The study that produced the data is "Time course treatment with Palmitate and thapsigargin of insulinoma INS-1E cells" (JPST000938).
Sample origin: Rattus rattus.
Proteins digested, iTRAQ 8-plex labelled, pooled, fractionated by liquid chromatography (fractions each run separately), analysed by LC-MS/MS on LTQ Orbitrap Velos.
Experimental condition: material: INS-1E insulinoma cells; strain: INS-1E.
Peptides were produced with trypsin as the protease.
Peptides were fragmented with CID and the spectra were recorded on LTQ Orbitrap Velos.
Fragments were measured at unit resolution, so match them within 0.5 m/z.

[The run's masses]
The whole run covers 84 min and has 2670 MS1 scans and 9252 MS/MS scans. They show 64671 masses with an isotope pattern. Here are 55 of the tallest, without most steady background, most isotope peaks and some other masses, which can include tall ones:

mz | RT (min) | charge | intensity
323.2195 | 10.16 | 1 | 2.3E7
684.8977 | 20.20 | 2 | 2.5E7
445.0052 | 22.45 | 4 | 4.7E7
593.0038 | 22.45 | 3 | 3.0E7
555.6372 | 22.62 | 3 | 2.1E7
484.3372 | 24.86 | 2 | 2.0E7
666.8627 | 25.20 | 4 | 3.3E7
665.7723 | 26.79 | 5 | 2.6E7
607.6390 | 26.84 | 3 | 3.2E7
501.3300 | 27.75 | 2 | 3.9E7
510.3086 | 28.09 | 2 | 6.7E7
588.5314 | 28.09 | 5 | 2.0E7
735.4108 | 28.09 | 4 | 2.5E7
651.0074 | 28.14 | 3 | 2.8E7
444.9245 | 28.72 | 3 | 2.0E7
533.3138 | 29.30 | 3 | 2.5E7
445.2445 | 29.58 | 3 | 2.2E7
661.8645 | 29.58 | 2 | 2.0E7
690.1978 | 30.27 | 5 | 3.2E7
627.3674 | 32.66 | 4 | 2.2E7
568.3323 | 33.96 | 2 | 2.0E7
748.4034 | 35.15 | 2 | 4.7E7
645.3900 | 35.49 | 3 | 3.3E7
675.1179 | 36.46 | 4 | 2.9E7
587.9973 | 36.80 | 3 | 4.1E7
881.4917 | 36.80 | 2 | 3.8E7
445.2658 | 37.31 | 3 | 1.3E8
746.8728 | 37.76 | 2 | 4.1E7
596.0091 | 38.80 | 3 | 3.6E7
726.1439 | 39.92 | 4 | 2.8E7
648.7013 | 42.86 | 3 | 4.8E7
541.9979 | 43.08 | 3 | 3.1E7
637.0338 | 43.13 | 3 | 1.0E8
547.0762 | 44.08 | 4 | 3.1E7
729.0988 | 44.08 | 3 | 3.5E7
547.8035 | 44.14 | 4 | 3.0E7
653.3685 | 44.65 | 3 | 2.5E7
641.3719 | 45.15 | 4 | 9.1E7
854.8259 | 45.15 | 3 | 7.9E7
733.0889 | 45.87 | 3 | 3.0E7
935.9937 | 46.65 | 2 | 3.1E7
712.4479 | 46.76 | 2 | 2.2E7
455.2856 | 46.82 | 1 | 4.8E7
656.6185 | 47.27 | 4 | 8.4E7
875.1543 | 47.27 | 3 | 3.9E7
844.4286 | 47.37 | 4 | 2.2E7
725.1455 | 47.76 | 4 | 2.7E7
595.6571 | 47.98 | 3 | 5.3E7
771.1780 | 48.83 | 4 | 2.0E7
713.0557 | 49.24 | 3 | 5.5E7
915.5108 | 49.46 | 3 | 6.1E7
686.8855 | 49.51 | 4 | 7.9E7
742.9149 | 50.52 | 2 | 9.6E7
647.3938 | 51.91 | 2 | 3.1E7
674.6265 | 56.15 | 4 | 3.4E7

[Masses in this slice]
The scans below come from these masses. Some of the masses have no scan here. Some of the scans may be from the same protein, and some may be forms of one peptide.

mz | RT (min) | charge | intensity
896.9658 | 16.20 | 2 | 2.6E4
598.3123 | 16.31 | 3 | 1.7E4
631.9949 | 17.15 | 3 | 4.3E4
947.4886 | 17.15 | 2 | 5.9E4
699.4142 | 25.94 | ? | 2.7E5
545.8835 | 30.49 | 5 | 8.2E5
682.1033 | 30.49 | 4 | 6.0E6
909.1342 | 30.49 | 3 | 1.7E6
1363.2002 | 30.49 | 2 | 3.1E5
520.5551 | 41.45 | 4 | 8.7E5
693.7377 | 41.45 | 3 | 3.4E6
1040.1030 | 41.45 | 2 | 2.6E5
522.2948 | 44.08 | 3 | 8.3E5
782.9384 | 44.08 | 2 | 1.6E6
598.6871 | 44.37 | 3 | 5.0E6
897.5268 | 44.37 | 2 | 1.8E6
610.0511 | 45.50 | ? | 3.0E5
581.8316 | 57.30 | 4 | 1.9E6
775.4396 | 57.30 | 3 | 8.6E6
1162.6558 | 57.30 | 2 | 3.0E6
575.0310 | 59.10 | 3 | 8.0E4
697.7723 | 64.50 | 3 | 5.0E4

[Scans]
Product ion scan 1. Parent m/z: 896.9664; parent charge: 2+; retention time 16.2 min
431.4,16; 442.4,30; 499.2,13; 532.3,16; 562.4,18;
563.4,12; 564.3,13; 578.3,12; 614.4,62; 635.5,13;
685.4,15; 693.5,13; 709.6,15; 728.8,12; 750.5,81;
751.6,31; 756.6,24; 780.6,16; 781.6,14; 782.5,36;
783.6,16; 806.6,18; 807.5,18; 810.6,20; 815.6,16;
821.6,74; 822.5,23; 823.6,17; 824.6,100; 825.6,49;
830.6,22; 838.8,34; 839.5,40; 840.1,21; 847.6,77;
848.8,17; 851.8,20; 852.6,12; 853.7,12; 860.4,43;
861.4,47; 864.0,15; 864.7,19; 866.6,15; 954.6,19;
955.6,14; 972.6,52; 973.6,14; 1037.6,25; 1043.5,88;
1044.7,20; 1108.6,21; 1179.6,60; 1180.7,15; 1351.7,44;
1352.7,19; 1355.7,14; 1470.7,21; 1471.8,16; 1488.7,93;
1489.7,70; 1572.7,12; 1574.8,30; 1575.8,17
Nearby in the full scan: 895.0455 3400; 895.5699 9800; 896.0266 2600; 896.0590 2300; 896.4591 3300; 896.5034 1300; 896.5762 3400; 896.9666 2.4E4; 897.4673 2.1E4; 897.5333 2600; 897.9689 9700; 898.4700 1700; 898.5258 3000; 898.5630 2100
Possible identities:
#1 (itraq8)-HGDAASEAPSK(itraq8)D, probability 0.99
Fragment ions: 442.4 b1, 499.2 b2, 614.4 b3, 685.4 b4, 750.5 y4, 751.6 y4 iso1, 756.6 b5, 821.6 y5, 822.5 y5 iso1, 830.6 b11++, 954.6 b7-H2O, 955.6 b7-H2O iso1, 972.6 b7, 973.6 b7 iso1, 1037.6 y7, 1043.5 b8, 1044.7 b8 iso1, 1108.6 y8, 1179.6 y9, 1180.7 y9 iso1, 1351.7 y11, 1352.7 y11 iso1

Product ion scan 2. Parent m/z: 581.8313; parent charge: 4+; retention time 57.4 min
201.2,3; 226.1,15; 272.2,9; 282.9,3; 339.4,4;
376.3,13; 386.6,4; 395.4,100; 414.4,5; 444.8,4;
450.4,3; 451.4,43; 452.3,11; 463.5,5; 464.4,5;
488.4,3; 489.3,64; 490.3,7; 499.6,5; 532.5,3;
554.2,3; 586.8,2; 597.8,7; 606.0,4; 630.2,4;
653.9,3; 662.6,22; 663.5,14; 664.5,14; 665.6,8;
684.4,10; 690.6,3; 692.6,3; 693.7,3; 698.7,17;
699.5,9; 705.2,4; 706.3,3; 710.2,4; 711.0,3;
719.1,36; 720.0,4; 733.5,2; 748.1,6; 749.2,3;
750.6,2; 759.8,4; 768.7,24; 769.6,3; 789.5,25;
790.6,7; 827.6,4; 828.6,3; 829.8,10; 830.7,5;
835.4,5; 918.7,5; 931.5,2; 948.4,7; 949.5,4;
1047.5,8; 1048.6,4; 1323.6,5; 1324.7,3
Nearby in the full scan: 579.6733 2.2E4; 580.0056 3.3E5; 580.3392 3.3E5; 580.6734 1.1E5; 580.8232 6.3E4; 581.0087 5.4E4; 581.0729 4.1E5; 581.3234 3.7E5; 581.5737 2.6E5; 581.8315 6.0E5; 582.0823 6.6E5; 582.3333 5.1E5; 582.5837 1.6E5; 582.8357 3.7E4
Possible identities:
#1 (itraq8)-ALPFW(diox)NEEIVPQIK(itraq8), probability 0.85
#2 none of these, probability 0.15
Fragment ions: 226.1 y1++, 282.9 y2++, 376.3 b1, 395.4 y4++, 451.4 y1, 452.3 y1 iso1, 489.3 b2, 490.3 b2 iso1, 597.8 b7++, 662.6 b8++, 692.6 y3, 719.1 b9++, 733.5 b4, 768.7 b10++, 789.5 y4, 790.6 y4 iso1, 918.7 y12++, 1047.5 b6-H2O, 1323.6 b8, 1324.7 b8 iso1

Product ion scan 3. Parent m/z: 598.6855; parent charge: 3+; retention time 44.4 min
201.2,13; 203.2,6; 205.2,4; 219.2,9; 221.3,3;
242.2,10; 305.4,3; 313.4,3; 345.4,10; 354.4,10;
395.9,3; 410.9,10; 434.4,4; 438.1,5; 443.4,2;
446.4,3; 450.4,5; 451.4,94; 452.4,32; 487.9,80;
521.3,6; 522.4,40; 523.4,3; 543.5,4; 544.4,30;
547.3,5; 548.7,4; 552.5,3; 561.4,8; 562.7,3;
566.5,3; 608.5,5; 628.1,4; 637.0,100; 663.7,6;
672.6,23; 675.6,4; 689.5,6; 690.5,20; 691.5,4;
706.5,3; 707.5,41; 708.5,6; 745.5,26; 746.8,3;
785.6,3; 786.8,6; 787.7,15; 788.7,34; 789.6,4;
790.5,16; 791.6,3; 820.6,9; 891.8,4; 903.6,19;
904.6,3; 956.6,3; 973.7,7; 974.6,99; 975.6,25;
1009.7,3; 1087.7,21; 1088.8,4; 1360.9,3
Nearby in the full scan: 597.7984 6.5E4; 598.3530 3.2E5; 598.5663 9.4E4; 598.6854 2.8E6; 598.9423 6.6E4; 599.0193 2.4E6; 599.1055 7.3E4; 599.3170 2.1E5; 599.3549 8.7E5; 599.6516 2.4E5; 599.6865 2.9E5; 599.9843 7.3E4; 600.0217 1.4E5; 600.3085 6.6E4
Possible identities:
#1 (itraq8)-ELQDLALQGAK(itraq8), probability 0.99
Fragment ions: 354.4 y4++, 410.9 y5++, 443.4 b5-H2O++, 446.4 y6++, 451.4 y1, 487.9 b6++, 522.4 y2, 523.4 y2 iso1, 544.4 b7++, 547.3 b2, 561.4 y3-H2O, 608.5 b8++, 628.1 b9-H2O++, 637.0 b9++, 672.6 b10++, 689.5 y4-H2O, 690.5 y4-NH3, 691.5 y4-NH3 iso1, 707.5 y4, 708.5 y4 iso1, 790.5 b4, 791.6 b4 iso1, 820.6 y5, 891.8 y6, 903.6 b5, 904.6 b5 iso1, 956.6 b6-H2O, 974.6 b6, 975.6 b6 iso1, 1087.7 b7, 1088.8 b7 iso1, 1360.9 y10

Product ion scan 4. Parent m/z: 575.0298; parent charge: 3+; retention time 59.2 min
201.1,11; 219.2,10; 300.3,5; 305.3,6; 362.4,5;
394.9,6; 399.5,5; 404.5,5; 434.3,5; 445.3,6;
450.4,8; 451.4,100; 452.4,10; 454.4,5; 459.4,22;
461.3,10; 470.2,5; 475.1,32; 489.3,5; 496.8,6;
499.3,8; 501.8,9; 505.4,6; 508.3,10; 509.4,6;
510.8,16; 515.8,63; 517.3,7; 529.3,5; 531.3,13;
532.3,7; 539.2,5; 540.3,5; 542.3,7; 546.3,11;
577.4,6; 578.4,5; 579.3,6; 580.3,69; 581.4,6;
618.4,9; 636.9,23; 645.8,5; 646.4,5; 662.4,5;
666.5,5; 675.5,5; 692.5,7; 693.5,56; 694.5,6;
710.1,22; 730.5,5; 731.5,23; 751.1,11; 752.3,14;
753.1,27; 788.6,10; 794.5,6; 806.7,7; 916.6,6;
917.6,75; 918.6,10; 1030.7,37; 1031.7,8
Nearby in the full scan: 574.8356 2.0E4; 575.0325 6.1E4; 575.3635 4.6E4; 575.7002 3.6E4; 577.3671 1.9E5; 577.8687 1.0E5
Possible identities:
#1 (itraq8)-SILIGEILEK(itraq8), probability 0.99
Fragment ions: 434.3 y1-NH3, 450.4 b6-H2O++, 451.4 y1, 452.4 y1 iso1, 459.4 b6++ or y5-H2O++, 496.8 y6++, 505.4 b2, 515.8 b7++, 580.3 y2, 581.4 y2 iso1, 618.4 b3, 636.9 b9++, 666.5 y9++, 675.5 y3-H2O, 693.5 y3, 694.5 y3 iso1, 731.5 b4, 788.6 b5, 806.7 y4, 917.6 b6, 918.6 b6 iso1, 1030.7 b7, 1031.7 b7 iso1

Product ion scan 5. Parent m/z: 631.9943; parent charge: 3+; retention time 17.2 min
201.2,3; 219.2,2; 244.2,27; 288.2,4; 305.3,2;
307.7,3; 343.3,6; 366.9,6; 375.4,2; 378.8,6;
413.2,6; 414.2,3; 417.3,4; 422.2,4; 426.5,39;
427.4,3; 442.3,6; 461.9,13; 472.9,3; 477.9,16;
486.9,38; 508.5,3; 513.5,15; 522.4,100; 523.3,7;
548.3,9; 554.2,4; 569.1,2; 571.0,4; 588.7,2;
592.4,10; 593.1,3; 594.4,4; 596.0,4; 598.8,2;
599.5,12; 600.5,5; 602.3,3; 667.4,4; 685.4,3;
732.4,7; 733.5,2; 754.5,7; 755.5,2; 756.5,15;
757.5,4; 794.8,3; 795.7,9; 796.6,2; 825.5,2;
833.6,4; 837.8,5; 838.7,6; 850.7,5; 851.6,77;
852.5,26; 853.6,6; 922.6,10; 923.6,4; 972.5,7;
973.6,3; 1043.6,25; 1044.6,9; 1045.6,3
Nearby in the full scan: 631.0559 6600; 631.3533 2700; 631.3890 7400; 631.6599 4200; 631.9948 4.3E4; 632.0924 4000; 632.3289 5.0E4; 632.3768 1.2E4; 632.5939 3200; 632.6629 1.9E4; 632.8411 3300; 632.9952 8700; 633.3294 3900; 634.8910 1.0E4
Against scan 1, the neutral mass is about 101.04 Da heavier. Shared peaks include scan 1's b1, b4, b5, b7 and b8. Shifted by that mass: that scan's y4 to 851.6 (y5 here), y5 to 922.6 (y6 here).
Possible identities:
#1 (itraq8)-HGDAASEAPSK(itraq8)DT, probability 0.99
Fragment ions: 307.7 b3++, 378.8 b5++, 426.5 y5++, 442.3 b1, 461.9 y6++, 477.9 b7-H2O++, 486.9 b7++, 513.5 b8-H2O++, 522.4 b8++, 571.0 b9++, 592.4 b12+++, 685.4 b4, 754.5 y4, 755.5 y4 iso1, 756.5 b5, 757.5 b5 iso1, 833.6 y5-H2O, 851.6 y5, 852.5 y5 iso1, 922.6 y6, 923.6 y6 iso1, 972.5 b7, 973.6 b7 iso1, 1043.6 b8, 1044.6 b8 iso1

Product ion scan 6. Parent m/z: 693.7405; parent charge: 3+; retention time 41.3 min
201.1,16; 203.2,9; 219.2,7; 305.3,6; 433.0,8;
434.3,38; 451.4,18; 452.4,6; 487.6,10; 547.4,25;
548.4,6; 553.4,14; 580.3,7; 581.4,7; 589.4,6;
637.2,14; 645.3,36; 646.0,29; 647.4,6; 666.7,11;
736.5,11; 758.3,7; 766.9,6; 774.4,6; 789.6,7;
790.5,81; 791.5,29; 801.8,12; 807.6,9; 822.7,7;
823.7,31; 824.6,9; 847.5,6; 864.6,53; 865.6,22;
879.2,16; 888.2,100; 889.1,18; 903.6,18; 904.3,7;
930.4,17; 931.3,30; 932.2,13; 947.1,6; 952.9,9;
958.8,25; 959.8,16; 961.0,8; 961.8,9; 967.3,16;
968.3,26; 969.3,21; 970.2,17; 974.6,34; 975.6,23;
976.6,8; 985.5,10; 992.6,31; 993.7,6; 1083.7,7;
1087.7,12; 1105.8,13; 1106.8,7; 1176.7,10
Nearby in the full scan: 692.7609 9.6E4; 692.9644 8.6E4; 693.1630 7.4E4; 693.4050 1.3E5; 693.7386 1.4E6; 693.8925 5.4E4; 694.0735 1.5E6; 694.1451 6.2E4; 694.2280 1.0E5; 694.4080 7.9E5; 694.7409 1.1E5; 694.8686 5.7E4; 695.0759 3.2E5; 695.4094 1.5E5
Against scan 3, the neutral mass is about 285.16 Da heavier. The peaks in common include that scan's b2, b4, b5, b6 and b7. Shifted by that mass, divided by the ion's charge: that scan's y1 to 736.5 (y3 here), y2 to 807.6 (y4 here), y4 to 992.6 (y6 here), y5 to 1105.8 (y7 here), y5++ to 553.4 (y7++ here).
Possible identities:
#1 (itraq8)-ELQDLALQGAK(itraq8)ER, probability 0.99
Fragment ions: 433.0 y5++, 434.3 b1, 547.4 b2, 548.4 b2 iso1, 553.4 y7++, 637.2 b9++ or y9-NH3++, 645.3 y9++, 647.4 a3, 736.5 y3, 766.9 y11++, 789.6 y4-H2O, 790.5 b4, 791.5 b4 iso1, 807.6 y4, 823.7 y12++, 847.5 y5-NH3, 864.6 y5, 865.6 y5 iso1, 888.2 b11++, 903.6 b5, 974.6 b6, 975.6 b6 iso1, 992.6 y6, 993.7 y6 iso1, 1087.7 b7, 1105.8 y7, 1106.8 y7 iso1, 1176.7 y8

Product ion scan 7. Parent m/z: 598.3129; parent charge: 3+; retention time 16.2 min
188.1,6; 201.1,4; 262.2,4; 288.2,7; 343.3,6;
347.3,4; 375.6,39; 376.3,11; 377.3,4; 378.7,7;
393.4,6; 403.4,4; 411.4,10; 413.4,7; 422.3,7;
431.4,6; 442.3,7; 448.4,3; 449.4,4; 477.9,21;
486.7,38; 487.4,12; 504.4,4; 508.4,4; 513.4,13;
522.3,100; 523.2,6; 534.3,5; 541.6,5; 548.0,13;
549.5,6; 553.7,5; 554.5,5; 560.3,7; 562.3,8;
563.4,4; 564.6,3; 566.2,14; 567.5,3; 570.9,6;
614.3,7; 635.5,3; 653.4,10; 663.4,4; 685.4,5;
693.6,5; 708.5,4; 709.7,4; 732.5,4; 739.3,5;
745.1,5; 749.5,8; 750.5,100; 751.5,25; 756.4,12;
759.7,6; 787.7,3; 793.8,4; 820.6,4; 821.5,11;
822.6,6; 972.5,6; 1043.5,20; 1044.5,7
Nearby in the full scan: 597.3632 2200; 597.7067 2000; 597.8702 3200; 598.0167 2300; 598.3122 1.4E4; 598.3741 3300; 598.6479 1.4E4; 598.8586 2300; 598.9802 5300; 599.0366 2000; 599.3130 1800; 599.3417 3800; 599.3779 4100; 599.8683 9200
The same neutral mass as scan 1, in a different charge state and at about the same time. The peaks in common include scan 1's b1, b4, b5, b7, b8, y4 and y5.
Possible identities:
#1 (itraq8)-HGDAASEAPSK(itraq8)D, probability 0.99
Fragment ions: 375.6 y4++, 411.4 y5++, 422.3 b6++, 442.3 b1, 477.9 b7-H2O++, 486.7 b7++, 513.4 b8-H2O++, 522.3 b8++, 570.9 b9++, 635.5 y3-H2O, 653.4 y3, 685.4 b4, 732.5 y4-H2O, 750.5 y4, 751.5 y4 iso1, 756.4 b5, 821.5 y5, 822.6 y5 iso1, 972.5 b7, 1043.5 b8, 1044.5 b8 iso1

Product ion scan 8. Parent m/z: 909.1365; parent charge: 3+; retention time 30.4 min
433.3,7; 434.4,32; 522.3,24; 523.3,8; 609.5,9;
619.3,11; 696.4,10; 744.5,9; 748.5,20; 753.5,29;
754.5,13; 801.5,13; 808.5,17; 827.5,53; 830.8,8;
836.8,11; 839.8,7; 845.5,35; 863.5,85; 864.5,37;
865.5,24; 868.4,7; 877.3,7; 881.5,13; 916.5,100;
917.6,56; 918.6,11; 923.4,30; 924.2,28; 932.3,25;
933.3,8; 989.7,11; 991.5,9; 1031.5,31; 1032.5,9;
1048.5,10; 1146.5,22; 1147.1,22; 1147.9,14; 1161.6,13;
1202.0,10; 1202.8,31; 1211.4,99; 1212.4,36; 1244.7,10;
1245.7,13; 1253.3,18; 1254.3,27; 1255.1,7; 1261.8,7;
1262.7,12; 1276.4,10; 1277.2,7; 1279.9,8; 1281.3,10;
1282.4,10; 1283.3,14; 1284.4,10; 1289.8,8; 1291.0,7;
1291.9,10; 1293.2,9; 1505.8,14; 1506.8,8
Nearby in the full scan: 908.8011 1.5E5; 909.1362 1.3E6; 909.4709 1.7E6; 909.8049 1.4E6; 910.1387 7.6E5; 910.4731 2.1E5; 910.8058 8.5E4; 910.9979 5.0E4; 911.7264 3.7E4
Possible identities:
#1 (itraq8)-EGQEDQGLTK(itraq8)DYGSSPLHR, probability 0.99
Fragment ions: 434.4 b1, 609.5 y5, 619.3 b3, 696.4 y6, 748.5 b4, 753.5 y7, 754.5 y7 iso1, 830.8 y12-H2O++, 839.8 y12++, 863.5 b5, 864.5 b5 iso1, 868.4 y13++, 916.5 y8, 917.6 y8 iso1, 932.3 y14++, 989.7 y15++, 991.5 b6, 1031.5 y9, 1032.5 y9 iso1, 1048.5 b7, 1146.5 y18++, 1161.6 b8, 1244.7 b9-H2O, 1262.7 b9, 1276.4 b18++

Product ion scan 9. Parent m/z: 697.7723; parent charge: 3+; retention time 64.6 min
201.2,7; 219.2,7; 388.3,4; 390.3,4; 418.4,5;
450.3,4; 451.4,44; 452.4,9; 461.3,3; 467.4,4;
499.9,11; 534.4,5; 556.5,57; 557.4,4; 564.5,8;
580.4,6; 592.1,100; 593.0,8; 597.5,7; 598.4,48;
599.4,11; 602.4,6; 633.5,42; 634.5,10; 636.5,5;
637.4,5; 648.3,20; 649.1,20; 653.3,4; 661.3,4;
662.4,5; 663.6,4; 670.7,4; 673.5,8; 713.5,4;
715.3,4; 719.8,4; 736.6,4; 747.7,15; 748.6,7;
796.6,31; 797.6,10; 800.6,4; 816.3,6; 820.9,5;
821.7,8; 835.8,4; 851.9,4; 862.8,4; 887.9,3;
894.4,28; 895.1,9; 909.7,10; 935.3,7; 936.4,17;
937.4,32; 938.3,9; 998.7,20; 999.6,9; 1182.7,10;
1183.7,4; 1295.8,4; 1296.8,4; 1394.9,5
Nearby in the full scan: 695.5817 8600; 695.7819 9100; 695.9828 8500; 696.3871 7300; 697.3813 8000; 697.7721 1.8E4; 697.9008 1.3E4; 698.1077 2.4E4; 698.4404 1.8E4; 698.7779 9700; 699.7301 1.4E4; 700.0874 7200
Possible identities:
#1 (itraq8)-ILAAPVELALVVM(ox)K(itraq8), probability 0.99
Fragment ions: 390.3 a1, 418.4 b1, 451.4 y1, 452.4 y1 iso1, 499.9 b7++, 556.5 b8++, 580.4 y2-H2O, 592.1 b9++, 598.4 y2, 599.4 y2 iso1, 602.4 b3, 648.3 b10++, 661.3 y9++, 673.5 b4, 747.7 b12++, 796.6 y4, 797.6 y4 iso1, 909.7 y5, 998.7 b7, 999.6 b7 iso1, 1182.7 b9, 1183.7 b9 iso1, 1295.8 b10, 1296.8 b10 iso1, 1394.9 b11

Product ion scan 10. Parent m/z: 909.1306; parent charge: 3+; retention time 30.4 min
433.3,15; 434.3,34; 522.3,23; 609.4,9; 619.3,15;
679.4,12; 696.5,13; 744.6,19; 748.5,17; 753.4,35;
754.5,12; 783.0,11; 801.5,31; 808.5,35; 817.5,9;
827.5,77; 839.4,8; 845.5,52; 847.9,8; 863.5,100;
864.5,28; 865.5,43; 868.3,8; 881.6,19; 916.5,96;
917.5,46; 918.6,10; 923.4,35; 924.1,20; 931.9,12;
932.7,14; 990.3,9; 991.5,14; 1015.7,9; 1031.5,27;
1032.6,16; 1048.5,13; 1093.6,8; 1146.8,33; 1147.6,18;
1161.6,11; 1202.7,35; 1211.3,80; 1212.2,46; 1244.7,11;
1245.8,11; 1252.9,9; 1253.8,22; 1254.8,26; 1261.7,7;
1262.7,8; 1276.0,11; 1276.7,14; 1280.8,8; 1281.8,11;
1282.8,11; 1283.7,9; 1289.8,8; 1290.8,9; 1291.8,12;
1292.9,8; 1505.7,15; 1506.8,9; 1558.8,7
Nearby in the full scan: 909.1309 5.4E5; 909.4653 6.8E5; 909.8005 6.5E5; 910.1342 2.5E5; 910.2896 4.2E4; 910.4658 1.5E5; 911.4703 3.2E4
The same precursor as scan 8 and at about the same time. The peaks in common include that scan's b9, y5, y6, y7, y8, y9, y13++ and y18++.
Possible identities:
#1 (itraq8)-EGQEDQGLTK(itraq8)DYGSSPLHR, probability 0.99
Fragment ions: 434.3 b1, 522.3 y4, 609.4 y5, 619.3 b3, 679.4 y6-NH3, 696.5 y6, 748.5 b4, 753.4 y7, 754.5 y7 iso1, 783.0 y11++, 847.9 b10++, 863.5 b5, 864.5 b5 iso1, 868.3 y13++, 916.5 y8, 917.5 y8 iso1, 991.5 b6, 1015.7 b13++, 1031.5 y9, 1032.6 y9 iso1, 1048.5 b7, 1093.6 b15-H2O++, 1146.8 y18++, 1161.6 b8, 1262.7 b9

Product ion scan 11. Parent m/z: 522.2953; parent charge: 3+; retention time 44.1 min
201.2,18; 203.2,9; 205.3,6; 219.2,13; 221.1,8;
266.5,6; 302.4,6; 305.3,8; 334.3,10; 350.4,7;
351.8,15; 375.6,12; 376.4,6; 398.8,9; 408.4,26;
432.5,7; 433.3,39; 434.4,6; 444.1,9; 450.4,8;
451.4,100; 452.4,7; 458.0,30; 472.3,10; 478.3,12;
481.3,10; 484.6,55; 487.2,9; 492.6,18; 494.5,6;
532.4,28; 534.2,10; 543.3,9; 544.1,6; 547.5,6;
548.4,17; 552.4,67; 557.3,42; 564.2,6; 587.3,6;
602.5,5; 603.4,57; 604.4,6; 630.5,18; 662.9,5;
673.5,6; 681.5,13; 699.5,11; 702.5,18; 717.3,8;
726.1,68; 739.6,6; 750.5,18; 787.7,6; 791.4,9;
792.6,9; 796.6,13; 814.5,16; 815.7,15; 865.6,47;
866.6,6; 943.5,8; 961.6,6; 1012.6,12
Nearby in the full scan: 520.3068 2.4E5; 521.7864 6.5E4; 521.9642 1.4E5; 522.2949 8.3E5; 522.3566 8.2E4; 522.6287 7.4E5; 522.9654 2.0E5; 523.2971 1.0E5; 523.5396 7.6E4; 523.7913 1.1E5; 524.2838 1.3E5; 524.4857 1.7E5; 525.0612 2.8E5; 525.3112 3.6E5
Possible identities:
#1 (itraq8)-RAMSFSEK(itraq8) via the M+1 peak, probability 0.85
#2 (itraq8)-AHPWSETK(itraq8) via the M+1 peak, probability 0.10
Fragment ions for the first candidate: 334.3 y3++, 375.6 b4++, 398.8 y4-H2O++, 433.3 a1 or y1-H2O, 451.4 y1, 452.4 y1 iso1, 532.4 b2, 548.4 b7-H2O++, 552.4 y7++, 557.3 b7++, 750.5 b4, 814.5 y4

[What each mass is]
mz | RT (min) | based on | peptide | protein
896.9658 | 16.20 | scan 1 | (itraq8)-HGDAASEAPSK(itraq8)D | Chga
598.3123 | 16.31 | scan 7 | (itraq8)-HGDAASEAPSK(itraq8)D | Chga
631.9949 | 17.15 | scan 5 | (itraq8)-HGDAASEAPSK(itraq8)DT | Chga
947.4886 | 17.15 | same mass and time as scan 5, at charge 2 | (itraq8)-HGDAASEAPSK(itraq8)DT | Chga
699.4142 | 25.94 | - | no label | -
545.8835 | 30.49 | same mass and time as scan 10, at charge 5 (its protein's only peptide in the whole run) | (itraq8)-EGQEDQGLTK(itraq8)DYGSSPLHR | Ptbp1 (rests on one peptide)
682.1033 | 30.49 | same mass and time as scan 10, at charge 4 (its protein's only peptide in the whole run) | (itraq8)-EGQEDQGLTK(itraq8)DYGSSPLHR | Ptbp1 (rests on one peptide)
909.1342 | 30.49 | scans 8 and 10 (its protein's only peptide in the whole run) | (itraq8)-EGQEDQGLTK(itraq8)DYGSSPLHR | Ptbp1 (rests on one peptide)
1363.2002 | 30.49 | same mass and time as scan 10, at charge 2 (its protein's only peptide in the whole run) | (itraq8)-EGQEDQGLTK(itraq8)DYGSSPLHR | Ptbp1 (rests on one peptide)
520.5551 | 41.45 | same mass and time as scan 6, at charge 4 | (itraq8)-ELQDLALQGAK(itraq8)ER | Chga
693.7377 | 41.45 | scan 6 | (itraq8)-ELQDLALQGAK(itraq8)ER | Chga
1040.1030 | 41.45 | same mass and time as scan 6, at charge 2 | (itraq8)-ELQDLALQGAK(itraq8)ER | Chga
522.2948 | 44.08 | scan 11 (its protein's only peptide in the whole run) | (itraq8)-RAMSFSEK(itraq8) via the M+1 peak | Mns1 (rests on one peptide)
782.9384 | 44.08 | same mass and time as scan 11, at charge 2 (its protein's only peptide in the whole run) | (itraq8)-RAMSFSEK(itraq8) via the M+1 peak | Mns1 (rests on one peptide)
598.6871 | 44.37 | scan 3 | (itraq8)-ELQDLALQGAK(itraq8) | Chga
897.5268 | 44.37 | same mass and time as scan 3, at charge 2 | (itraq8)-ELQDLALQGAK(itraq8) | Chga
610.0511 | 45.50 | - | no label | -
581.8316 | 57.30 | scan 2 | (itraq8)-ALPFW(diox)NEEIVPQIK(itraq8) | Pgam1
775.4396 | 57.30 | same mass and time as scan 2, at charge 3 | (itraq8)-ALPFW(diox)NEEIVPQIK(itraq8) | Pgam1
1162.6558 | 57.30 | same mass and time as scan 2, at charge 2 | (itraq8)-ALPFW(diox)NEEIVPQIK(itraq8) | Pgam1
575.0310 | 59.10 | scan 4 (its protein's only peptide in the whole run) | (itraq8)-SILIGEILEK(itraq8) | Rnmt (rests on one peptide)
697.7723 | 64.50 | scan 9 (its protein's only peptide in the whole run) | (itraq8)-ILAAPVELALVVM(ox)K(itraq8) | Uggt1 (rests on one peptide)

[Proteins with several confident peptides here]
- Scans 1, 3, 5, 6 and 7: 4 peptides of Chromogranin-A (Chga, P10354, Rattus norvegicus). These scans cover residues 78-90 and 132-144 of its 466 residues.